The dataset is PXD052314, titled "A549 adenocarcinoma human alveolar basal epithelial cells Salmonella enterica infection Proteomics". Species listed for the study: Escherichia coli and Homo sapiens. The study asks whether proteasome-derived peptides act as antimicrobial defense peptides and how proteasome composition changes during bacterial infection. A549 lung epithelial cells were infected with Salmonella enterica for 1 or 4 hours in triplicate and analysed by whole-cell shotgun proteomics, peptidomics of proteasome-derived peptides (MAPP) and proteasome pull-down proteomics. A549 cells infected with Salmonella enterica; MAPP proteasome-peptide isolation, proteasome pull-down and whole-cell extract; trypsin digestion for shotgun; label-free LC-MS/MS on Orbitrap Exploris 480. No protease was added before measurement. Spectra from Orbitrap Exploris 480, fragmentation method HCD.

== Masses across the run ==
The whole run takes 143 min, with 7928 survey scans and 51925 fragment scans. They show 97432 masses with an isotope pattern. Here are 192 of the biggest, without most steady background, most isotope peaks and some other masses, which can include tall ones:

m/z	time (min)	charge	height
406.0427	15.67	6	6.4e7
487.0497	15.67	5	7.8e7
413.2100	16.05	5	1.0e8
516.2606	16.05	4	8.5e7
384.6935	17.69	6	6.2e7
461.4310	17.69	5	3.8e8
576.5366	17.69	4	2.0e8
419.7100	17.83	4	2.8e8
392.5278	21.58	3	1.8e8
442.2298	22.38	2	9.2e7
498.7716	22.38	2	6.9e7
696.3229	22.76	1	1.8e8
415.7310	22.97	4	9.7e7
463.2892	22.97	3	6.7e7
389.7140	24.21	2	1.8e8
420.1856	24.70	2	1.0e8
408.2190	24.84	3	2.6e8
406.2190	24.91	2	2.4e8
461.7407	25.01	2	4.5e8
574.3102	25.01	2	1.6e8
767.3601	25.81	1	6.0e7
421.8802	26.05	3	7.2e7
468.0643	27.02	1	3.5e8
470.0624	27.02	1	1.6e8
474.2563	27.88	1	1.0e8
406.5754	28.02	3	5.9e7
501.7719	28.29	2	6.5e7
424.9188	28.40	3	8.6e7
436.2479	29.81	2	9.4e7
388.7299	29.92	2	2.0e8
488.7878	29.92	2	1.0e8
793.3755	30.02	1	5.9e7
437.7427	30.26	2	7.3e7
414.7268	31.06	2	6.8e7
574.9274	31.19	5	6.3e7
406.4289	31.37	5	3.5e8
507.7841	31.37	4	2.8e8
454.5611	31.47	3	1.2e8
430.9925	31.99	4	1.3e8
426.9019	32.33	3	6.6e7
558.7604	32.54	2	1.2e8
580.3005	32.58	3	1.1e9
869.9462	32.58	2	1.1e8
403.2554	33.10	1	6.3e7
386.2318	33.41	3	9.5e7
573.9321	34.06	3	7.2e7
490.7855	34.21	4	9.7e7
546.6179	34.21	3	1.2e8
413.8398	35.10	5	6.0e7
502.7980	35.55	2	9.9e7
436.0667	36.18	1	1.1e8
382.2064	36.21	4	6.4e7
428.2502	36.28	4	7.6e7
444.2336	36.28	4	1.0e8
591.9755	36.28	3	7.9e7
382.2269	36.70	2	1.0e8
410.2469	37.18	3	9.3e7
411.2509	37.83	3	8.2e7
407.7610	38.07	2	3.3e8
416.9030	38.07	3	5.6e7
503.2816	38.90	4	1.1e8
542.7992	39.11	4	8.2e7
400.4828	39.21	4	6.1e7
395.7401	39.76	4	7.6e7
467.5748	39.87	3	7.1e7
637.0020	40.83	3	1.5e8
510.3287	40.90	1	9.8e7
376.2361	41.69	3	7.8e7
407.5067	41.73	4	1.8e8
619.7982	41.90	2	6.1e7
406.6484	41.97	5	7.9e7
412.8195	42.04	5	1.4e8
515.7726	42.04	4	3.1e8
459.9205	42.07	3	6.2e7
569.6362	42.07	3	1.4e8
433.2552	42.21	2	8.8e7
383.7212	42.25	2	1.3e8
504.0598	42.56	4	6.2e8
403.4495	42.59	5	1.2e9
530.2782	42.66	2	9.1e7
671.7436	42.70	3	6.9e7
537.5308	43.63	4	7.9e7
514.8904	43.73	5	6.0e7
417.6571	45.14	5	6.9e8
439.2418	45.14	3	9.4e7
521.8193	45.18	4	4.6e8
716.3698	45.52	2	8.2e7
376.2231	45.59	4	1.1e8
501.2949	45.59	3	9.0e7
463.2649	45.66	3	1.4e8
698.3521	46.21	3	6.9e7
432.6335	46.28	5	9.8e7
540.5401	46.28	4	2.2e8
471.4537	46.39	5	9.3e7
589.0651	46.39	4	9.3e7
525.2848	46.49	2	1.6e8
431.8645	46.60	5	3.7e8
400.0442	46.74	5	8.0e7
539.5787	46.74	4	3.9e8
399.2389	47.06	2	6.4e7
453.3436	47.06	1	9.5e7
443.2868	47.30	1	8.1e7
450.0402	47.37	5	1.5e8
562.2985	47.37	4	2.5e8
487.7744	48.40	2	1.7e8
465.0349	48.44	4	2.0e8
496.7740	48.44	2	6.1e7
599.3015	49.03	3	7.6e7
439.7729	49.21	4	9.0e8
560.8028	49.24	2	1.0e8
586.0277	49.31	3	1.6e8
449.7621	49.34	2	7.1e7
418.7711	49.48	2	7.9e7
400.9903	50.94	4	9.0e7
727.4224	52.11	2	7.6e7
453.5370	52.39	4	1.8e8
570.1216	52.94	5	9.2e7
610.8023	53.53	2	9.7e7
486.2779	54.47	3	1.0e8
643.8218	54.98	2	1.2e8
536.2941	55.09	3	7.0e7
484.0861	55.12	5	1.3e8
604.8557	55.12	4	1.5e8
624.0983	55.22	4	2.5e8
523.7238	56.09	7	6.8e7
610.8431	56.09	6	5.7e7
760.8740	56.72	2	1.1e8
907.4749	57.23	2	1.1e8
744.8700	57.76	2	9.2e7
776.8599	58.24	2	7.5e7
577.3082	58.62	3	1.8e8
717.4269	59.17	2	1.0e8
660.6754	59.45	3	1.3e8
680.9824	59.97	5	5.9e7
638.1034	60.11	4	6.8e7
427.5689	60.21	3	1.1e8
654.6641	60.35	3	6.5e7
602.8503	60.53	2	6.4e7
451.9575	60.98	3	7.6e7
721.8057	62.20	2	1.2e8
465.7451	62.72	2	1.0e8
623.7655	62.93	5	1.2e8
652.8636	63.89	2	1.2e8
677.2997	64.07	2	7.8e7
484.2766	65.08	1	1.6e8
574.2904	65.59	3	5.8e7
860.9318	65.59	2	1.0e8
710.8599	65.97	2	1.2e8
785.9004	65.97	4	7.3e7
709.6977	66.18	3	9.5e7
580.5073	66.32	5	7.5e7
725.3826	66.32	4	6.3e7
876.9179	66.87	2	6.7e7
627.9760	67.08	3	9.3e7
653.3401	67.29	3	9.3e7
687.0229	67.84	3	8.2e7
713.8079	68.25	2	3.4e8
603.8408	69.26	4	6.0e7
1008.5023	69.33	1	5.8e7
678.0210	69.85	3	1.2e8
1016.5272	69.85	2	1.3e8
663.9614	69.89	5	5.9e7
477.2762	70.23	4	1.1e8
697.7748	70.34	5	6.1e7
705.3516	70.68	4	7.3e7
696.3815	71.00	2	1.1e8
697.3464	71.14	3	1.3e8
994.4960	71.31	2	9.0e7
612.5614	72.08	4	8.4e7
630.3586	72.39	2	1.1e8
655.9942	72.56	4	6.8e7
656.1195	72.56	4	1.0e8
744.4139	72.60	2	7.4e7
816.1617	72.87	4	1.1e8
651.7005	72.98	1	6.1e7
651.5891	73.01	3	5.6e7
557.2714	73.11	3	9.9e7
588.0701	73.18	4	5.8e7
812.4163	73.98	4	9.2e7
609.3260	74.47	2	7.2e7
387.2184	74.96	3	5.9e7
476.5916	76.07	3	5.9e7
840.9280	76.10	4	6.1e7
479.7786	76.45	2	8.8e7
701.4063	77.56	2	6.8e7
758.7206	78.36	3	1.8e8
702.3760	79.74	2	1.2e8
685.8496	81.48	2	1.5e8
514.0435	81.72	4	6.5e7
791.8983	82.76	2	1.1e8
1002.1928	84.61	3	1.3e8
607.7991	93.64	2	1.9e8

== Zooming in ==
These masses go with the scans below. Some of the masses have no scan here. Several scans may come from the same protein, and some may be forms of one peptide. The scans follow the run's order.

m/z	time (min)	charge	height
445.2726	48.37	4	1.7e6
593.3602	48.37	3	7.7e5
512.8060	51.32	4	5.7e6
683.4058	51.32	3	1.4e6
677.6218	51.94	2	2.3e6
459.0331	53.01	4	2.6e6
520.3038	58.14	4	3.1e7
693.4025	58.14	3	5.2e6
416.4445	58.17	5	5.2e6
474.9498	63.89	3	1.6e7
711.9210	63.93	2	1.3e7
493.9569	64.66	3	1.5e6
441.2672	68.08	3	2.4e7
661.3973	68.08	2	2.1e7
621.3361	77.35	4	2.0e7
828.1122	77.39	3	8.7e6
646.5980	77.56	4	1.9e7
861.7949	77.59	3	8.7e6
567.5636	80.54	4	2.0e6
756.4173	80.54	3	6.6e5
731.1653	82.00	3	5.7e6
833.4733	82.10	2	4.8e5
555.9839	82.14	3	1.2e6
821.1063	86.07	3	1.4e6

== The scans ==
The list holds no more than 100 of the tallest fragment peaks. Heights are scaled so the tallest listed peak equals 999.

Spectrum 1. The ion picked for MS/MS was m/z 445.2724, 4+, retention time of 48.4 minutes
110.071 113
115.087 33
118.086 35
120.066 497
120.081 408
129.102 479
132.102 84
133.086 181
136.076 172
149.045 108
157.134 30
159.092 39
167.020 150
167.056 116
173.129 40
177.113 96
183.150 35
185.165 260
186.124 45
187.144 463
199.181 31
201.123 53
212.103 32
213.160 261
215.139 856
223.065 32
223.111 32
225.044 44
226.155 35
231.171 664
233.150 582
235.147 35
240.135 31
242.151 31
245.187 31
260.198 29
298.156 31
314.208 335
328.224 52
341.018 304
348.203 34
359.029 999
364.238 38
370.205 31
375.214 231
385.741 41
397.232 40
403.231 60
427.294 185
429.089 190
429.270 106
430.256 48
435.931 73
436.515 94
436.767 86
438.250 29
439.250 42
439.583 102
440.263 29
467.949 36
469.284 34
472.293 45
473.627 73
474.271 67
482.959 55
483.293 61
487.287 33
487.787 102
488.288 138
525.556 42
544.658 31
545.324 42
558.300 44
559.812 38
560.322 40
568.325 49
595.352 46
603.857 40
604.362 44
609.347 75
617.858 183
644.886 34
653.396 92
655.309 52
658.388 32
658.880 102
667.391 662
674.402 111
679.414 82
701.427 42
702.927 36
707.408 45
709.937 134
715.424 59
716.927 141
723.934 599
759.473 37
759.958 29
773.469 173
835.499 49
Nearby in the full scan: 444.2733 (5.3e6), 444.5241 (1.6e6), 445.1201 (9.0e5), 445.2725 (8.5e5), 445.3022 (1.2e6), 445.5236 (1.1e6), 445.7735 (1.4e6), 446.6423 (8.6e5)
Fragment ions: 120.066 [y1], 233.150 [y2], 472.293 [y9^2+], 707.408 [b6], 835.499 [b7], 568.325 [b10^2+], 617.858 [b11^2+], 667.391 [b12^2+], 723.934 [b13^2+], 482.959 [b13^3+], 773.469 [b14^2+], 215.139 [y2-18], 314.208 [y3-18], 427.294 [y4-18], 674.402 [y12-18^2+], 559.812 [b10-17^2+], 609.347 [b11-17^2+], 658.388 [b12-18^2+], 658.880 [b12-17^2+], 715.424 [b13-17^2+], 120.081 [immonium F], 483.293 [b13^3+ iso1]
Potential peptides:
- KARGFFKKGDVVIVLT, very high, 99%
Source protein: Pyruvate kinase PKM (PKM, P14618)

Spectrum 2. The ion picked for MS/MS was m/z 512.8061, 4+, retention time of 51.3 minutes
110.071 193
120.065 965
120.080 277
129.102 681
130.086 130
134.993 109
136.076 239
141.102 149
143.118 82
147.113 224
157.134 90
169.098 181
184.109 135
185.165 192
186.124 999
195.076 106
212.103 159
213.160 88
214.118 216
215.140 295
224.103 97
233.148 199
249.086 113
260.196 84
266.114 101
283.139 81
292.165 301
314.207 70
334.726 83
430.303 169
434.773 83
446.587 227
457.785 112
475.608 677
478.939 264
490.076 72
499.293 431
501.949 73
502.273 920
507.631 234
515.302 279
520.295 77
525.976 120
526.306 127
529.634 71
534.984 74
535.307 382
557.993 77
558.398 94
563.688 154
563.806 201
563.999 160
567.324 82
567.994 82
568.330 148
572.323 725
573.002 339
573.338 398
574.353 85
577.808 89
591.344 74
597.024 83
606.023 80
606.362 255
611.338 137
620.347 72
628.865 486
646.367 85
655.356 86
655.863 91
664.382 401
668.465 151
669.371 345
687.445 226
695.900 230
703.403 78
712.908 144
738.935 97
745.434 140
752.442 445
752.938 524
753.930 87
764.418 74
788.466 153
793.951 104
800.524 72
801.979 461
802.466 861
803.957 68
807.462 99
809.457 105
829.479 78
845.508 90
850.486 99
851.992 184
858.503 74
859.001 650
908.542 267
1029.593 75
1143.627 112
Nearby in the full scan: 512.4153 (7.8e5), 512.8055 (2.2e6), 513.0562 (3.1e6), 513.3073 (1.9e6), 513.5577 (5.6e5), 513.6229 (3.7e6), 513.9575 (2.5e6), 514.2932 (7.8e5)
Against scan 1, this peptide measures about 270.13 Da heavier. The peaks in common include scan 1's y1 and y2. Shifted by that mass, divided by the ion's charge: that scan's b11^2+ to 752.938 (b14^2+ here), b12^2+ to 802.466 (b15^2+ here), b13^2+ to 859.001 (b16^2+ here), b13^3+ to 573.002 (b16^3+ here), b14^2+ to 908.542 (b17^2+ here).
Fragment ions: 120.065 [y1], 233.148 [y2], 214.118 [b2], 752.938 [b14^2+], 802.466 [b15^2+], 535.307 [b15^3+], 859.001 [b16^2+], 573.002 [b16^3+], 908.542 [b17^2+], 606.023 [b17^3+], 215.140 [y2-18], 314.207 [y3-18], 703.403 [y13-17^2+], 793.951 [b15-17^2+], 850.486 [b16-17^2+], 186.124 [a2], 120.080 [immonium F], 573.338 [b16^3+ iso1]
Potential peptides:
- NVGKARGFFKKGDVVIVLT, high, 90%
Source protein: Pyruvate kinase PKM (PKM, P14618)
Likely also present: NPALNDNLEKGLLK, charge 3, m/z 513.62; its peaks: 147.113 [y1], 212.103 [b2], 260.196 [y2], 283.139 [b3], 430.303 [y4], 558.398 [y5], 687.445 [y6], 800.524 [y7], 1029.593 [y9]

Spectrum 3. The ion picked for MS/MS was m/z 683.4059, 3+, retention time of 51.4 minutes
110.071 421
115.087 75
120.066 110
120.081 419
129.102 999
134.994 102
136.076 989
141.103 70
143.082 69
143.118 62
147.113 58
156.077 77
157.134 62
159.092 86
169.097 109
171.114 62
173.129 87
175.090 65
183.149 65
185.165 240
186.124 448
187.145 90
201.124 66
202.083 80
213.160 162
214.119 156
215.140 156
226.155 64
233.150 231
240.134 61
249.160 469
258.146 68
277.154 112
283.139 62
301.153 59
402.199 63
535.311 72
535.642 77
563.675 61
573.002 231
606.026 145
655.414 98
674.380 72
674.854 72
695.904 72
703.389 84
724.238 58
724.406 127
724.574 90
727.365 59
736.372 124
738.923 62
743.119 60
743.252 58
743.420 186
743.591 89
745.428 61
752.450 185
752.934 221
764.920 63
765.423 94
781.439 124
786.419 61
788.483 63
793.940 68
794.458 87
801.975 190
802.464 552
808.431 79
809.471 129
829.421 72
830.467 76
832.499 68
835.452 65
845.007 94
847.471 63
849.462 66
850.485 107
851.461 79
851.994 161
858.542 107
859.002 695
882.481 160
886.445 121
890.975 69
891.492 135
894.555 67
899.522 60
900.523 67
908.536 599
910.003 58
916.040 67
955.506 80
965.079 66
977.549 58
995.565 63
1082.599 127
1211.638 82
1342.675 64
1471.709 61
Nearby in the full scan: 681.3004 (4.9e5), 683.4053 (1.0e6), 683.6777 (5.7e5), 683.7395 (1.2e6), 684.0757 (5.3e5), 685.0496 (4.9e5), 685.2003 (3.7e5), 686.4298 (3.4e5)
Same neutral mass as scan 2, in a different charge state and at about the same time. Recurring here: scan 2's b2, b15^2+, b16^2+, b17^2+, y1 and y2.
Fragment ions: 120.066 [y1], 233.150 [y2], 214.119 [b2], 830.467 [b8], 703.389 [b13^2+], 802.464 [b15^2+], 859.002 [b16^2+], 908.536 [b17^2+], 965.079 [b18^2+], 215.140 [y2-18], 793.940 [b15-17^2+], 850.485 [b16-17^2+], 186.124 [a2], 301.153 [int. KGD], 120.081 [immonium F]
Potential peptides:
- NVGKARGFFKKGDVVIVLT, very high, 99%
Source protein: Pyruvate kinase PKM (PKM, P14618)

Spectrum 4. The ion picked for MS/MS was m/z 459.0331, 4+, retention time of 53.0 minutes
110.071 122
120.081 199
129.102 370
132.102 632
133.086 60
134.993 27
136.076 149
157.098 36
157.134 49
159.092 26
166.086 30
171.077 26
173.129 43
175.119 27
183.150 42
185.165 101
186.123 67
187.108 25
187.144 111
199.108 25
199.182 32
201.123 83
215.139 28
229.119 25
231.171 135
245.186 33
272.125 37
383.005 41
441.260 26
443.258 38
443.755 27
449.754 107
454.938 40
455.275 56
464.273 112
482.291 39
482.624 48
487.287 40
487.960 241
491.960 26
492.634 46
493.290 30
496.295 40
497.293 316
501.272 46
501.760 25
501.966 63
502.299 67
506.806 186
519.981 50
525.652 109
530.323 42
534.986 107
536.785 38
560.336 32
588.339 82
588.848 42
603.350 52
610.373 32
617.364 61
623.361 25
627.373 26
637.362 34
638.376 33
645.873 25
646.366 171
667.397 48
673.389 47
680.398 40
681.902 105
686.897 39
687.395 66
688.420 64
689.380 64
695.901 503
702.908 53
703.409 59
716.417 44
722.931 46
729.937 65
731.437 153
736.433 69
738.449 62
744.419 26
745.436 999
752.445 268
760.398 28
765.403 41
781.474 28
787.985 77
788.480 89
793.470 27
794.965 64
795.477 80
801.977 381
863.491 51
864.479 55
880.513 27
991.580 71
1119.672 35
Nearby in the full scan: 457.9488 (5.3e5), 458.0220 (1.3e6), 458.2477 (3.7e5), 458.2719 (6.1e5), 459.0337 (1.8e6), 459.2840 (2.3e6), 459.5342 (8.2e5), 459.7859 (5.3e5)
Fragment ions: 132.102 [y1], 231.171 [y2], 441.260 [y12^3+], 157.098 [b2], 716.417 [b7], 863.491 [b8], 991.580 [b9], 496.295 [b9^2+], 1119.672 [b10], 560.336 [b10^2+], 588.848 [b11^2+], 646.366 [b12^2+], 695.901 [b13^2+], 464.273 [b13^3+], 745.436 [b14^2+], 497.293 [b14^3+], 801.977 [b15^2+], 534.986 [b15^3+], 487.287 [b9-18^2+], 637.362 [b12-18^2+], 686.897 [b13-18^2+], 687.395 [b13-17^2+], 736.433 [b14-18^2+], 793.470 [b15-17^2+], 129.102 [a2], 688.420 [a7], 186.123 [int. GK], 272.125 [int. GDV], 120.081 [immonium F]
Potential peptides:
- VGKARGFFKKGDVVIVL, very high, 99%
Source protein: Pyruvate kinase PKM (PKM, P14618)

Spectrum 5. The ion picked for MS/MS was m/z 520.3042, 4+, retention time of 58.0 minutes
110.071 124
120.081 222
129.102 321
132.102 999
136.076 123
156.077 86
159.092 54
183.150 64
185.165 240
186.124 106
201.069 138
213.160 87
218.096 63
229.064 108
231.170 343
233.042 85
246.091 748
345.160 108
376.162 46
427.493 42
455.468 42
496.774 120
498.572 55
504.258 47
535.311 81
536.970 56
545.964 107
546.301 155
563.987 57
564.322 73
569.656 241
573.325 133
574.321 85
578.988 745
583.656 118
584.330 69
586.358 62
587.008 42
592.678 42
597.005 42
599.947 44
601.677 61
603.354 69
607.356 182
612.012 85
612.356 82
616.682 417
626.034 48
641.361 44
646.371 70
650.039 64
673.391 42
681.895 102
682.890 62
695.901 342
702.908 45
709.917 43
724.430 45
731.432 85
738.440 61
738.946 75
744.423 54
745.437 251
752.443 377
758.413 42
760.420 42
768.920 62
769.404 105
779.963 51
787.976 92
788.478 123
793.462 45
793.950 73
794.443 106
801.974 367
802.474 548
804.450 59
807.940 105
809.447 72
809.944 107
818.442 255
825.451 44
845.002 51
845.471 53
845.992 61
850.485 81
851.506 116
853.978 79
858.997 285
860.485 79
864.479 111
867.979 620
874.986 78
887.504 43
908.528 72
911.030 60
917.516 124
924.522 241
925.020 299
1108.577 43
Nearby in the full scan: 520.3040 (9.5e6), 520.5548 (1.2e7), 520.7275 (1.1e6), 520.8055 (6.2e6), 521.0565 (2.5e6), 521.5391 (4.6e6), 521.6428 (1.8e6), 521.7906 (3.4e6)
Compared with scan 4, the neutral mass is about 245.08 Da heavier. Shared peaks include scan 4's y1 and y2. Shifted by that mass, divided by the ion's charge: that scan's b8 to 1108.577 (b10 here), b10^2+ to 682.890 (b12^2+ here), b13^2+ to 818.442 (b15^2+ here), b13^3+ to 545.964 (b15^3+ here), b14^2+ to 867.979 (b16^2+ here).
Fragment ions: 132.102 [y1], 231.170 [y2], 246.091 [b2], 345.160 [b3], 1108.577 [b10], 682.890 [b12^2+], 818.442 [b15^2+], 545.964 [b15^3+], 867.979 [b16^2+], 578.988 [b16^3+], 924.522 [b17^2+], 616.682 [b17^3+], 213.160 [y2-18], 229.064 [b2-17], 809.447 [b15-18^2+], 218.096 [a2], 186.124 [int. GK], 120.081 [immonium F], 546.301 [b15^3+ iso1], 809.944 [b15-18^2+ iso1], 925.020 [b17^2+ iso1]
Potential peptides:
- MNVGKARGFFKKGDVVIVL, very high, 99%
Source protein: Pyruvate kinase PKM (PKM, P14618)

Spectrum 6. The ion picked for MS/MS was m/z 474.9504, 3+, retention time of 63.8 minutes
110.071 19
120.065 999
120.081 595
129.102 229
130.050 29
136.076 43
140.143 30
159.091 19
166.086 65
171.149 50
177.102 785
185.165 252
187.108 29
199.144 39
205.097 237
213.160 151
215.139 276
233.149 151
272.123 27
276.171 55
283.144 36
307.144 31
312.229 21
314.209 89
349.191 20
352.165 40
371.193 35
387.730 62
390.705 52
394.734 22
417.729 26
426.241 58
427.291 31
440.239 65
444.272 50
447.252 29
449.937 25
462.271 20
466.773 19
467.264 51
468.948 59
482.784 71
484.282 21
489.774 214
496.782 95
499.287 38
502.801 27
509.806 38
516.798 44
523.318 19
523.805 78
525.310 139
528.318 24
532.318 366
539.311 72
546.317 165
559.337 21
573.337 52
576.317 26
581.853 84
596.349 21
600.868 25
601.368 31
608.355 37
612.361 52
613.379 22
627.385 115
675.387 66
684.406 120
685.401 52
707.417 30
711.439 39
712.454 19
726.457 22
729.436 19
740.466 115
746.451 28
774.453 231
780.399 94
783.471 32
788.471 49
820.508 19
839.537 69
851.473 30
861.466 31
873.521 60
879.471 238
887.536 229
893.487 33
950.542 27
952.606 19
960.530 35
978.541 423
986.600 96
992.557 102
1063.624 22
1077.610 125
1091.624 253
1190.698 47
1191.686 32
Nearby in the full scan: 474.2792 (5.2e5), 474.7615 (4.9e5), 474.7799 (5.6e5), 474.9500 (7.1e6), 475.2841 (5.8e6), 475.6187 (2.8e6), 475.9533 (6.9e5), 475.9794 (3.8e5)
Relative to scan 1, the neutral mass is about 355.23 Da lighter. Recurring here: that scan's y1 and y2. Moved by the same mass, divided by the ion's charge: scan 1's b10^2+ to 390.705 (b7^2+ here), b11^2+ to 440.239 (b8^2+ here), b12^2+ to 489.774 (b9^2+ here), b13^2+ to 546.317 (b10^2+ here).
Fragment ions: 120.065 [y1], 233.149 [y2], 205.097 [b2], 352.165 [b3], 608.355 [b5], 780.399 [b7], 390.705 [b7^2+], 879.471 [b8], 440.239 [b8^2+], 978.541 [b9], 489.774 [b9^2+], 1091.624 [b10], 546.317 [b10^2+], 1190.698 [b11], 215.139 [y2-18], 314.209 [y3-18], 427.291 [y4-18], 600.868 [y11-18^2+], 601.368 [y11-17^2+], 861.466 [b8-18], 960.530 [b9-18], 177.102 [a2], 851.473 [a8], 950.542 [a9], 1063.624 [a10], 468.948 [prec-18^3+], 171.149 [int. VV-28], 185.165 [int. VI-28], 199.144 [int. VV], 213.160 [int. VI], 272.123 [int. GDV], 276.171 [int. FK], 312.229 [int. VVI], 371.193 [int. GDVV], 120.081 [immonium F]
Potential peptides:
- GFFKKGDVVIVLT, very high, 99%
Source protein: Pyruvate kinase PKM (PKM, P14618)

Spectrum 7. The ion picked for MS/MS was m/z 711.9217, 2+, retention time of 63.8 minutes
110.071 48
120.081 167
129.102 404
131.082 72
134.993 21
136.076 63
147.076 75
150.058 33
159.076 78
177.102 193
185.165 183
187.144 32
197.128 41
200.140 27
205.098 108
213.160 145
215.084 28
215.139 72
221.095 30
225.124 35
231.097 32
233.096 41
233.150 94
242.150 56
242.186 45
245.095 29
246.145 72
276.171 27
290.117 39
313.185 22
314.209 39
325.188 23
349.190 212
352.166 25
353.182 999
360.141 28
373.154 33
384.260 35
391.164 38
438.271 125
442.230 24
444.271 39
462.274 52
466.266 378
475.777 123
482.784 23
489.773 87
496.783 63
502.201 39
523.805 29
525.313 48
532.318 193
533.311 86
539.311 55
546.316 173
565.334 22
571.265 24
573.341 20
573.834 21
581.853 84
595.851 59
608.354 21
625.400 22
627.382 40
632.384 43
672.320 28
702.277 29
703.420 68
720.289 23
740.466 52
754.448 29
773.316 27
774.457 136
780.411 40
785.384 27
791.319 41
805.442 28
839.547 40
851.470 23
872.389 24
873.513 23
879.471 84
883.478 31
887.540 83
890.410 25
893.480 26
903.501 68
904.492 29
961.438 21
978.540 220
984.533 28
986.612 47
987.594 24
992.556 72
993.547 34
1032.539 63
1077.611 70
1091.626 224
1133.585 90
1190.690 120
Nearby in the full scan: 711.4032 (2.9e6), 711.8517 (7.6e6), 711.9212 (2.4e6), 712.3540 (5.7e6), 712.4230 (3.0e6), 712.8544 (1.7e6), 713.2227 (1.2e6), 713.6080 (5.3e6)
The same neutral mass as scan 6, in a different charge state and at about the same time. Shared peaks include that scan's b7, b8, b9, b9^2+, b10, b10^2+, b11 and y2.
Fragment ions: 233.150 [y2], 205.098 [b2], 352.166 [b3], 608.354 [b5], 780.411 [b7], 879.471 [b8], 978.540 [b9], 489.773 [b9^2+], 1091.626 [b10], 546.316 [b10^2+], 1190.690 [b11], 595.851 [b11^2+], 215.139 [y2-18], 314.209 [y3-18], 177.102 [a2], 120.081 [immonium F]
Potential peptides:
- GFFKKGDVVIVLT, very high, 99%
Source protein: Pyruvate kinase PKM (PKM, P14618)

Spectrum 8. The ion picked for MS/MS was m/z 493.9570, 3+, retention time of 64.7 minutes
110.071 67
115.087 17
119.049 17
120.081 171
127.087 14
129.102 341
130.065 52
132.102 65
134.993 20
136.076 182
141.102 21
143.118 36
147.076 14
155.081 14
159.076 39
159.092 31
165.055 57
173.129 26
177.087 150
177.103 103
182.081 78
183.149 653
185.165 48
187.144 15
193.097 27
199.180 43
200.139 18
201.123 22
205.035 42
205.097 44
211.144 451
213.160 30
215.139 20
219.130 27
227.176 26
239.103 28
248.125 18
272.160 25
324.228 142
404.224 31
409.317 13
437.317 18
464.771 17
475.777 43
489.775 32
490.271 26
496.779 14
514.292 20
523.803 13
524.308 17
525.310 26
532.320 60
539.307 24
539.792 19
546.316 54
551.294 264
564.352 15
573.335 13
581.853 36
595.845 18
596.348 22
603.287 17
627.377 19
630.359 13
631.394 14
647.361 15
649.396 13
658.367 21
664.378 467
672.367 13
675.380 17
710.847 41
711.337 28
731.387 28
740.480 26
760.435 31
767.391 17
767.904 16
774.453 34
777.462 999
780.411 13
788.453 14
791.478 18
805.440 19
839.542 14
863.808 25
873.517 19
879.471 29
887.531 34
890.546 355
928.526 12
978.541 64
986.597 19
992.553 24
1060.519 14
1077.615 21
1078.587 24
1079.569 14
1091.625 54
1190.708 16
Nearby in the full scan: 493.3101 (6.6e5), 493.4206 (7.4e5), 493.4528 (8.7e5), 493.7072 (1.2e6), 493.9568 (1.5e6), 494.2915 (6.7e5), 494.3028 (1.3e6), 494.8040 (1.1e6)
Compared with scan 6, the neutral mass is about 57.02 Da heavier. Shared peaks include that scan's b2, b7, b8, b9, b9^2+, b10 and b10^2+. Shifted by that mass: that scan's y1 to 177.087 (y2 here).
Fragment ions: 177.087 [y2], 205.097 [b2], 780.411 [b7], 879.471 [b8], 978.541 [b9], 489.775 [b9^2+], 1091.625 [b10], 546.316 [b10^2+], 595.845 [b11^2+], 159.076 [y2-18], 272.160 [y3-18], 647.361 [b6-18], 177.103 [a2], 120.081 [immonium F], 596.348 [b11^2+ iso1]
Potential peptides:
- GFFKKGDVVIVLTG, high, 90%
Source protein: Pyruvate kinase PKM (PKM, P14618)
Likely also present: PLLLFRTQ, charge 2, m/z 494.30; its peaks: 147.076 [y1], 211.144 [b2], 248.125 [y2], 324.228 [b3], 404.224 [y3], 551.294 [y4], 664.378 [y5], 740.480 [b6], 777.462 [y6], 890.546 [y7]

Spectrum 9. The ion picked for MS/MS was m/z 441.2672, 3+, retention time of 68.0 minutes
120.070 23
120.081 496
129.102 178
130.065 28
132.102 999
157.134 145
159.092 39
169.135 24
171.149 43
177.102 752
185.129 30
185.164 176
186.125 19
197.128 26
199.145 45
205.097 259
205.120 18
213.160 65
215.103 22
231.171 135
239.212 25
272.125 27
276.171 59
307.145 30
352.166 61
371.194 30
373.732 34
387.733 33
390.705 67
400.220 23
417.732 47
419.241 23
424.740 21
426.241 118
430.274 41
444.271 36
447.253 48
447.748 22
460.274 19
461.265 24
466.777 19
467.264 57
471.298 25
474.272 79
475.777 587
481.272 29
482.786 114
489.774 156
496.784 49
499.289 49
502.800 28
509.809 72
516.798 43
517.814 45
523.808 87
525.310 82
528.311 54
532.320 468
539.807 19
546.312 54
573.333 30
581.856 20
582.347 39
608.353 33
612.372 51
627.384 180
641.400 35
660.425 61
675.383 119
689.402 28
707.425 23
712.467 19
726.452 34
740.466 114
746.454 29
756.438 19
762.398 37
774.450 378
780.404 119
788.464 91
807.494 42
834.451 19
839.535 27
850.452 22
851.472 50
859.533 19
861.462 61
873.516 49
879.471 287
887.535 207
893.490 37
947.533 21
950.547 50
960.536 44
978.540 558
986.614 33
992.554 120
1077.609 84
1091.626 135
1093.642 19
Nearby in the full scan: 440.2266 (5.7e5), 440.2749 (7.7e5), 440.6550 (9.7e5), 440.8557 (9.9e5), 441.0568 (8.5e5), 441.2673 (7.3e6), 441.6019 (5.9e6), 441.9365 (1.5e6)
Compared with scan 7, this peptide measures about 101.05 Da lighter. Shared peaks include that scan's b3, b5, b7, b8, b9, b9^2+, b10 and b10^2+. Shifted by that mass: scan 7's y2 to 132.102 (y1 here).
Fragment ions: 132.102 [y1], 231.171 [y2], 205.097 [b2], 352.166 [b3], 608.353 [b5], 780.404 [b7], 390.705 [b7^2+], 879.471 [b8], 978.540 [b9], 489.774 [b9^2+], 1091.626 [b10], 546.312 [b10^2+], 213.160 [y2-18], 762.398 [b7-18], 861.462 [b8-18], 960.536 [b9-18], 177.102 [a2], 851.472 [a8], 950.547 [a9], 171.149 [int. VV-28], 186.125 [int. KG], 199.145 [int. VV], 215.103 [int. DV], 272.125 [int. GDV], 276.171 [int. FK], 371.194 [int. GDVV], 400.220 [int. KGDV], 120.081 [immonium F]
Potential peptides:
- GFFKKGDVVIVL, very high, 99%
Source protein: Pyruvate kinase PKM (PKM, P14618)

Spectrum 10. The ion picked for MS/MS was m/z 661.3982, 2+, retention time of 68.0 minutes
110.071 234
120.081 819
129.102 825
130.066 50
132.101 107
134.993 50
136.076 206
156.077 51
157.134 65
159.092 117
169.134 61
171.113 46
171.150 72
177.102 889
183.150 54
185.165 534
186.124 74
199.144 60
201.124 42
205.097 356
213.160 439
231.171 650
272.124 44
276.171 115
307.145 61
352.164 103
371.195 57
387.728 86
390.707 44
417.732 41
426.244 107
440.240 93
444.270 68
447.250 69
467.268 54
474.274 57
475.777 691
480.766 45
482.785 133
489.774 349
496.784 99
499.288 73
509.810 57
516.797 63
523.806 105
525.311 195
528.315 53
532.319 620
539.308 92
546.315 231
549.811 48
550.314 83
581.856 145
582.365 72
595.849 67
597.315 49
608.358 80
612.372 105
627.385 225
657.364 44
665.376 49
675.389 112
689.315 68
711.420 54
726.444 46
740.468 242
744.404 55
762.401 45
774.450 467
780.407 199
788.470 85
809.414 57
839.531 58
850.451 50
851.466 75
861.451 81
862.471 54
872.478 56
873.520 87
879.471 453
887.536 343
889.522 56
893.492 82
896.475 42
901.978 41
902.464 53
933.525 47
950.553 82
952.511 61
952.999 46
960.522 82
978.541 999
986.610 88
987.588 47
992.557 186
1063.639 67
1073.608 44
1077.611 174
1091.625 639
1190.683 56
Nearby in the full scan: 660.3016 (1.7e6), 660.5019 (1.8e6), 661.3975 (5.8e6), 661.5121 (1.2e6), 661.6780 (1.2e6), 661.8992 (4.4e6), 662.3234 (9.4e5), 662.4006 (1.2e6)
The same neutral mass as scan 9, at another charge and at about the same time. Recurring here: scan 9's b7^2+, b8, b9, b9^2+, b10, b10^2+, y1 and y2.
Fragment ions: 132.101 [y1], 231.171 [y2], 205.097 [b2], 352.164 [b3], 608.358 [b5], 665.376 [b6], 780.407 [b7], 390.707 [b7^2+], 879.471 [b8], 440.240 [b8^2+], 978.541 [b9], 489.774 [b9^2+], 1091.625 [b10], 546.315 [b10^2+], 1190.683 [b11], 595.849 [b11^2+], 213.160 [y2-18], 762.401 [b7-18], 960.522 [b9-18], 480.766 [b9-18^2+], 1073.608 [b10-18], 177.102 [a2], 171.150 [int. VV-28], 186.124 [int. KG], 199.144 [int. VV], 272.124 [int. GDV], 276.171 [int. FK], 371.195 [int. GDVV], 120.081 [immonium F]
Potential peptides:
- GFFKKGDVVIVL, very high, 99%
Source protein: Pyruvate kinase PKM (PKM, P14618)

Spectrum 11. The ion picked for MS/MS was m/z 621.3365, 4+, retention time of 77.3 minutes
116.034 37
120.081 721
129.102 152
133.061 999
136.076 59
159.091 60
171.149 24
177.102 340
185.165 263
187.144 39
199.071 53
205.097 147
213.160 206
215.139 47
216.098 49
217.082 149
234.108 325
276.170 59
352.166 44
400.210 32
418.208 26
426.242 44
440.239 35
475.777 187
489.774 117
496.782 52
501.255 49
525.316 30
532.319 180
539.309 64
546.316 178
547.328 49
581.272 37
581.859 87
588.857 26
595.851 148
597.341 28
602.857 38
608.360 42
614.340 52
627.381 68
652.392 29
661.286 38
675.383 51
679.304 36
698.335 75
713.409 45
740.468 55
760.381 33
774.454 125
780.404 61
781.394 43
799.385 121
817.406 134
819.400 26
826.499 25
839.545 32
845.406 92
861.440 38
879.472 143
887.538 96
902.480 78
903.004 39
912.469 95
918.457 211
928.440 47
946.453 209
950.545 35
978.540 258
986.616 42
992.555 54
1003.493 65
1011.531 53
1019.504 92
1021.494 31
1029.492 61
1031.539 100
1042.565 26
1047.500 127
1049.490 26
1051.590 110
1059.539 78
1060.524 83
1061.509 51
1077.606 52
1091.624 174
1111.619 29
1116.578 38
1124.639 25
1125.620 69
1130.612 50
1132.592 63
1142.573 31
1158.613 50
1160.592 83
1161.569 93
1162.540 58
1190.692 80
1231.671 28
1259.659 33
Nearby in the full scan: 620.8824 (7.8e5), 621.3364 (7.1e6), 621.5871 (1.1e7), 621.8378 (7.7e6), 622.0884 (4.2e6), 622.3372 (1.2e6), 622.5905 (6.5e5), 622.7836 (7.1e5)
Relative to scan 8, this peptide measures about 1002.47 Da heavier. Recurring here: that scan's b2, b7, b8, b9, b9^2+, b10, b10^2+ and b11^2+.
Fragment ions: 133.061 [y1], 234.108 [y2], 679.304 [y7], 418.208 [y8^2+], 1021.494 [y9], 205.097 [b2], 352.166 [b3], 608.360 [b5], 780.404 [b7], 879.472 [b8], 440.239 [b8^2+], 978.540 [b9], 489.774 [b9^2+], 1091.624 [b10], 546.316 [b10^2+], 1190.692 [b11], 595.851 [b11^2+], 652.392 [b12^2+], 1051.590 [b20^2+], 116.034 [y1-17], 216.098 [y2-18], 217.082 [y2-17], 581.272 [y11-18^2+], 1130.612 [y21-18^2+], 177.102 [a2], 950.545 [a9], 185.165 [int. VI-28], 187.144 [int. LT-28], 213.160 [int. VI], 215.139 [int. LT], 276.170 [int. FK], 400.210 [int. GWR], 501.255 [int. TGWR], 120.081 [immonium F], 159.091 [immonium W]
Potential peptides:
- GFFKKGDVVIVLTGWRPGSGFTN, very high, 99%
Source protein: Pyruvate kinase PKM (PKM, P14618)

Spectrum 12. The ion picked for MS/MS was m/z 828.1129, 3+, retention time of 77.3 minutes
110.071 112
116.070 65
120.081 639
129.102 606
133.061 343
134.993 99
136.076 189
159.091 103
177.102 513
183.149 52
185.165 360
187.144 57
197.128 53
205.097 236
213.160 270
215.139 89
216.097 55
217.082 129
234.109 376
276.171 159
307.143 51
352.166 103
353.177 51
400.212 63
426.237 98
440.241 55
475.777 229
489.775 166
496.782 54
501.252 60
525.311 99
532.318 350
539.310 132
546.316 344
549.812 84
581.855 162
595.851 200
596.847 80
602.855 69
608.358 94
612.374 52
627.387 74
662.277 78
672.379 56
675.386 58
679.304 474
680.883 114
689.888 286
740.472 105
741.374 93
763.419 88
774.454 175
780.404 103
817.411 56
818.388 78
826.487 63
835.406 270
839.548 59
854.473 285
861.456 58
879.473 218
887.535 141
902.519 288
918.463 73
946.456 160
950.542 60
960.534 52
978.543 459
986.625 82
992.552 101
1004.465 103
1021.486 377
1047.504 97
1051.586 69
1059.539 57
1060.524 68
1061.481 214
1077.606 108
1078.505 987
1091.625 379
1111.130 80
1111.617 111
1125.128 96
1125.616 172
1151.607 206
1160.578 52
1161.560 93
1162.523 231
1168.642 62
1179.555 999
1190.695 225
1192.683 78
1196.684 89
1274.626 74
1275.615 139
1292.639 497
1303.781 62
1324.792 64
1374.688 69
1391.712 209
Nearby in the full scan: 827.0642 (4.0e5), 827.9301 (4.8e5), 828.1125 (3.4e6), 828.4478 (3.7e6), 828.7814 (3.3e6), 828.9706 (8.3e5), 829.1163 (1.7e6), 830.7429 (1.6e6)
The same neutral mass as scan 11, at another charge and at about the same time. The peaks in common include that scan's b10^2+, b11, b11^2+, b20^2+, y1, y2, y7 and y9.
Fragment ions: 133.061 [y1], 234.109 [y2], 679.304 [y7], 835.406 [y8], 1021.486 [y9], 1078.505 [y10], 1179.555 [y11], 1292.639 [y12], 1391.712 [y13], 205.097 [b2], 352.166 [b3], 608.358 [b5], 780.404 [b7], 879.473 [b8], 440.241 [b8^2+], 978.543 [b9], 489.775 [b9^2+], 1091.625 [b10], 546.316 [b10^2+], 1190.695 [b11], 595.851 [b11^2+], 1303.781 [b12], 902.519 [b16^2+], 1051.586 [b20^2+], 216.097 [y2-18], 217.082 [y2-17], 662.277 [y7-17], 818.388 [y8-17], 1004.465 [y9-17], 1061.481 [y10-17], 1162.523 [y11-17], 1274.626 [y12-18], 1275.615 [y12-17], 1374.688 [y13-17], 861.456 [b8-18], 960.534 [b9-18], 177.102 [a2], 950.542 [a9], 185.165 [int. VI-28], 187.144 [int. LT-28], 197.128 [int. LT-18], 213.160 [int. VI], 215.139 [int. LT], 276.171 [int. FK], 400.212 [int. GWR], 120.081 [immonium F], 159.091 [immonium W]
Potential peptides:
- GFFKKGDVVIVLTGWRPGSGFTN, very high, 99%
Source protein: Pyruvate kinase PKM (PKM, P14618)

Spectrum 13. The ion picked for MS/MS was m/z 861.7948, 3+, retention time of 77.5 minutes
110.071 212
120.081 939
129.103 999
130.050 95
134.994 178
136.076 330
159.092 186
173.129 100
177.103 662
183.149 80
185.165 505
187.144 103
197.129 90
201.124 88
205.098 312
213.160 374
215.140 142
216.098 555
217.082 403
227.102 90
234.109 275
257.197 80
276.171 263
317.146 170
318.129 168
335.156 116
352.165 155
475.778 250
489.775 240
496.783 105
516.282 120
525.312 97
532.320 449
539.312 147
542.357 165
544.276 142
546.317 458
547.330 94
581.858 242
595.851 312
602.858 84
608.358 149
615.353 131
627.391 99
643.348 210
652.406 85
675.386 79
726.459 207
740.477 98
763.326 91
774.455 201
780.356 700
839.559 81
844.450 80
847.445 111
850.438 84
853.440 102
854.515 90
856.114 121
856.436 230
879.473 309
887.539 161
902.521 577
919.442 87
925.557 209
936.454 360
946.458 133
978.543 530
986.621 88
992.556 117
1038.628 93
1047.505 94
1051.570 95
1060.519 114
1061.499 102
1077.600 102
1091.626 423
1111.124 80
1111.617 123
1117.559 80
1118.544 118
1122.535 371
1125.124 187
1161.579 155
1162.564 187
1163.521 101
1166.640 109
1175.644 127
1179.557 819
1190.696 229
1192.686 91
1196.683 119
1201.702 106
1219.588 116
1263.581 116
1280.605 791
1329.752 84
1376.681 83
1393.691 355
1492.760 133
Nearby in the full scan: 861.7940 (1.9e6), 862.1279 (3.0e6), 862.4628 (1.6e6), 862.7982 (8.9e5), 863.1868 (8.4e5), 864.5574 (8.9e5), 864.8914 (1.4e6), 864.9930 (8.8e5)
Compared with scan 11, this peptide measures about 101.05 Da heavier. The peaks in common include that scan's b5, b8, b9, b9^2+, b10, b10^2+, b11 and b11^2+. Shifted by that mass: that scan's y1 to 234.109 (y2 here), y2 to 335.156 (y3 here), y7 to 780.356 (y8 here), y9 to 1122.535 (y10 here).
Fragment ions: 234.109 [y2], 335.156 [y3], 780.356 [y8], 936.454 [y9], 1122.535 [y10], 1179.557 [y11], 1280.605 [y12], 1393.691 [y13], 1492.760 [y14], 205.098 [b2], 352.165 [b3], 608.358 [b5], 879.473 [b8], 978.543 [b9], 489.775 [b9^2+], 1091.626 [b10], 546.317 [b10^2+], 1190.696 [b11], 595.851 [b11^2+], 902.521 [b16^2+], 1125.124 [b21^2+], 1175.644 [b22^2+], 216.098 [y2-18], 217.082 [y2-17], 317.146 [y3-18], 318.129 [y3-17], 763.326 [y8-17], 1263.581 [y12-17], 844.450 [y16-17^2+], 1166.640 [b22-18^2+], 177.103 [a2], 856.114 [prec-17^3+], 185.165 [int. VI-28], 187.144 [int. LT-28], 197.129 [int. LT-18], 213.160 [int. VI], 215.140 [int. LT], 257.197 [int. KK], 276.171 [int. FK], 120.081 [immonium F], 159.092 [immonium W]
Potential peptides:
- GFFKKGDVVIVLTGWRPGSGFTNT, very high, 99%
Source protein: Pyruvate kinase PKM (PKM, P14618)

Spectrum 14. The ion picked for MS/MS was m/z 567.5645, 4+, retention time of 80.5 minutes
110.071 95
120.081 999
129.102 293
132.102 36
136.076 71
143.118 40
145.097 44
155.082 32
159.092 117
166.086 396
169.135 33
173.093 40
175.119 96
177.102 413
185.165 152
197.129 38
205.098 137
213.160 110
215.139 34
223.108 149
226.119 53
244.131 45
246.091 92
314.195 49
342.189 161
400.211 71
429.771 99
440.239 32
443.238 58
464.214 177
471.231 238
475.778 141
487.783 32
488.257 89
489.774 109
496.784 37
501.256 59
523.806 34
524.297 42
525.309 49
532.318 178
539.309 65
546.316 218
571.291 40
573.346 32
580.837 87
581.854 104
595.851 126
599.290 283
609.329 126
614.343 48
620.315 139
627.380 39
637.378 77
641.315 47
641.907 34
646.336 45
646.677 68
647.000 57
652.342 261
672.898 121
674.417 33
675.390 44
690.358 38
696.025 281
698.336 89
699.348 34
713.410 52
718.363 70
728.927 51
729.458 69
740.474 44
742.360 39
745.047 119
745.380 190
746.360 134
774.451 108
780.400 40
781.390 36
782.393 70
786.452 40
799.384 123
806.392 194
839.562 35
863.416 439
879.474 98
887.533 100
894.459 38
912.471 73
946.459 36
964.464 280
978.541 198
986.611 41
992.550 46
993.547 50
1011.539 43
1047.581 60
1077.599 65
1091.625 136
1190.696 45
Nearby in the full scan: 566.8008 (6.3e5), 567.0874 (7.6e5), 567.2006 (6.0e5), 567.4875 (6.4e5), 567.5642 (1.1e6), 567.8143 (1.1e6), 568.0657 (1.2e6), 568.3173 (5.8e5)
Relative to scan 12, this peptide measures about 215.09 Da lighter. Shared peaks include that scan's b8, b8^2+, b9, b9^2+, b10, b10^2+, b11 and b11^2+. Moved by the same mass: that scan's y7 to 464.214 (y5 here), y8 to 620.315 (y6 here), y9 to 806.392 (y7 here), y10 to 863.416 (y8 here), y11 to 964.464 (y9 here).
Fragment ions: 166.086 [y1], 223.108 [y2], 464.214 [y5], 620.315 [y6], 806.392 [y7], 863.416 [y8], 964.464 [y9], 205.098 [b2], 780.400 [b7], 879.474 [b8], 440.239 [b8^2+], 978.541 [b9], 489.774 [b9^2+], 1091.625 [b10], 546.316 [b10^2+], 1190.696 [b11], 595.851 [b11^2+], 946.459 [y9-18], 177.102 [a2], 155.082 [int. PG], 185.165 [int. VI-28], 197.129 [int. LT-18], 213.160 [int. VI], 215.139 [int. LT], 400.211 [int. GWR], 501.256 [int. TGWR], 120.081 [immonium F], 159.092 [immonium W]
Potential peptides:
- GFFKKGDVVIVLTGWRPGSGF, very high, 99%
Source protein: Pyruvate kinase PKM (PKM, P14618)

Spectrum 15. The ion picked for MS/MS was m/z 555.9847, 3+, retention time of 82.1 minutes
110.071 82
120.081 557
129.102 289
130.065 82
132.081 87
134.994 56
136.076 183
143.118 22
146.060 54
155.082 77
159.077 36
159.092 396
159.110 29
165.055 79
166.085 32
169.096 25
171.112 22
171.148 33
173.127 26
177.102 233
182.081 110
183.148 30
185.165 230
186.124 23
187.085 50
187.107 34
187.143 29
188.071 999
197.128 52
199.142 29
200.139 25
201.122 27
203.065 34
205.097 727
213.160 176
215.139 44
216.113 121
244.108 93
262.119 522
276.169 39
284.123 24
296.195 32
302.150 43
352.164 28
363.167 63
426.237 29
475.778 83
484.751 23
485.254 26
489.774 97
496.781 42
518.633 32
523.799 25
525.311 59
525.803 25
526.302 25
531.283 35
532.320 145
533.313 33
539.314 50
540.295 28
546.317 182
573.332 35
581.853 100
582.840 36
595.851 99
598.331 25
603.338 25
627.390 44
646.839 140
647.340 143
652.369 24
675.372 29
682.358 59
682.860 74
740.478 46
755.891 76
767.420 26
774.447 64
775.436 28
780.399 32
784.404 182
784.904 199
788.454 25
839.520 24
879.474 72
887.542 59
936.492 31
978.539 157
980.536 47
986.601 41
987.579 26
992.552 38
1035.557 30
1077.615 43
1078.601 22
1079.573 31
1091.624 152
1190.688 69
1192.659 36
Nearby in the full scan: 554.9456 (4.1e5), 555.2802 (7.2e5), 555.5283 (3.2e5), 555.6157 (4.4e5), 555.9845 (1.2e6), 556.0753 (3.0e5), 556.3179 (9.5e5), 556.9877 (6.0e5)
Against scan 8, this peptide measures about 186.08 Da heavier. Recurring here: that scan's b2, b7, b8, b9, b9^2+, b10, b10^2+ and b11^2+. Moved by the same mass: scan 8's y2 to 363.167 (y3 here).
Fragment ions: 262.119 [y2], 363.167 [y3], 205.097 [b2], 352.164 [b3], 780.399 [b7], 879.474 [b8], 978.539 [b9], 489.774 [b9^2+], 1091.624 [b10], 546.317 [b10^2+], 1190.688 [b11], 595.851 [b11^2+], 244.108 [y2-18], 187.085 [b2-18], 177.102 [a2], 120.081 [immonium F], 159.092 [immonium W]
Potential peptides:
- GFFKKGDVVIVLTGW, very high, 99%
Source protein: Pyruvate kinase PKM (PKM, P14618)

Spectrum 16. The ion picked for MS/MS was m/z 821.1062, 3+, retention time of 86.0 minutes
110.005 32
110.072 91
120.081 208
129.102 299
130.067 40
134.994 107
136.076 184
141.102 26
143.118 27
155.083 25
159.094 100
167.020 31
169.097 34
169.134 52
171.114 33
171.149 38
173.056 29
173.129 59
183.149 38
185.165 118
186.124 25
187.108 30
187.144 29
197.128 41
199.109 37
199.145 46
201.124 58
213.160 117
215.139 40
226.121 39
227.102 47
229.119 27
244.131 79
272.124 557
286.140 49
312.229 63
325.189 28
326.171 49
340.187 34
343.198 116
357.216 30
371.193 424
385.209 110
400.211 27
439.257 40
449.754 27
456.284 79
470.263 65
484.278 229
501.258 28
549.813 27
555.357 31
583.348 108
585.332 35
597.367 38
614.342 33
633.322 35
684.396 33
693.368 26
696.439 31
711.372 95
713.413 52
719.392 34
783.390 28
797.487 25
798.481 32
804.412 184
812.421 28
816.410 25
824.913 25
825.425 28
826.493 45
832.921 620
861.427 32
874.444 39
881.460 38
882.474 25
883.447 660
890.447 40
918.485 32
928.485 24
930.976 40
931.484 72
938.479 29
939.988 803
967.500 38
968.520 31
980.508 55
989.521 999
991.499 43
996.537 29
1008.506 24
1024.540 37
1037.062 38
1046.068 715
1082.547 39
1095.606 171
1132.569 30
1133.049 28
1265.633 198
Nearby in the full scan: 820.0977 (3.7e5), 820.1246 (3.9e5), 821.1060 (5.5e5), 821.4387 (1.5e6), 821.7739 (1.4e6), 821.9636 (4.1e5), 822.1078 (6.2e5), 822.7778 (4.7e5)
Fragment ions: 719.392 [y6], 967.500 [y8], 1024.540 [y9], 1265.633 [y12], 633.322 [y12^2+], 711.372 [y13^2+], 804.412 [y14^2+], 832.921 [y15^2+], 883.447 [y16^2+], 939.988 [y17^2+], 989.521 [y18^2+], 1046.068 [y19^2+], 1095.606 [y20^2+], 173.056 [b2], 272.124 [b3], 371.193 [b4], 484.278 [b5], 583.348 [b6], 696.439 [b7], 797.487 [b8], 199.145 [y2-18], 874.444 [y16-18^2+], 930.976 [y17-18^2+], 931.484 [y17-17^2+], 980.508 [y18-18^2+], 1037.062 [y19-18^2+], 244.131 [a3], 343.198 [a4], 456.284 [a5], 155.083 [int. PG], 185.165 [int. VI-28], 187.144 [int. LT-28], 197.128 [int. LT-18], 213.160 [int. VI], 215.139 [int. LT], 312.229 [int. VVI], 400.211 [int. GWR], 501.258 [int. TGWR], 120.081 [immonium F], 159.094 [immonium W]
Potential peptides:
- GDVVIVLTGWRPGSGFTNTMRVV, very high, 99%
Source protein: Pyruvate kinase PKM (PKM, P14618)

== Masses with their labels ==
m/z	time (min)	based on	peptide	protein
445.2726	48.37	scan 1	KARGFFKKGDVVIVLT	PKM
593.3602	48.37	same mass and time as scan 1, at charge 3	KARGFFKKGDVVIVLT	PKM
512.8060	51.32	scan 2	NVGKARGFFKKGDVVIVLT	PKM
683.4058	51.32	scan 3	NVGKARGFFKKGDVVIVLT	PKM
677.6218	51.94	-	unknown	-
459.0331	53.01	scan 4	VGKARGFFKKGDVVIVL	PKM
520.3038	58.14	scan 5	MNVGKARGFFKKGDVVIVL	PKM
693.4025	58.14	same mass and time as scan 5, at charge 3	MNVGKARGFFKKGDVVIVL	PKM
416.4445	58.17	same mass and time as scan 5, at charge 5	MNVGKARGFFKKGDVVIVL	PKM
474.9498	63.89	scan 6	GFFKKGDVVIVLT	PKM
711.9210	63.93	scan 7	GFFKKGDVVIVLT	PKM
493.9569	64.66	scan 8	GFFKKGDVVIVLTG	PKM
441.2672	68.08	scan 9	GFFKKGDVVIVL	PKM
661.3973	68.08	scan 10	GFFKKGDVVIVL	PKM
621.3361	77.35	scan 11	GFFKKGDVVIVLTGWRPGSGFTN	PKM
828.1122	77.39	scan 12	GFFKKGDVVIVLTGWRPGSGFTN	PKM
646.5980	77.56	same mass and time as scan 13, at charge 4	GFFKKGDVVIVLTGWRPGSGFTNT	PKM
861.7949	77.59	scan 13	GFFKKGDVVIVLTGWRPGSGFTNT	PKM
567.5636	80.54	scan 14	GFFKKGDVVIVLTGWRPGSGF	PKM
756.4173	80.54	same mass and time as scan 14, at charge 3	GFFKKGDVVIVLTGWRPGSGF	PKM
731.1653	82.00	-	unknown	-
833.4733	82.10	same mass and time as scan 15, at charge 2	GFFKKGDVVIVLTGW	PKM
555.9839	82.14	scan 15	GFFKKGDVVIVLTGW	PKM
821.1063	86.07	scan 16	GDVVIVLTGWRPGSGFTNTMRVV	PKM

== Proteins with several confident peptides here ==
- Scans 1, 2, 3, 4, 5, 6, 7, 8, 9, 10, 11, 12, 13, 14, 15 and 16: 12 peptides of Pyruvate kinase PKM (PKM, P14618). These scans cover residues 494-528 of its 531 residues.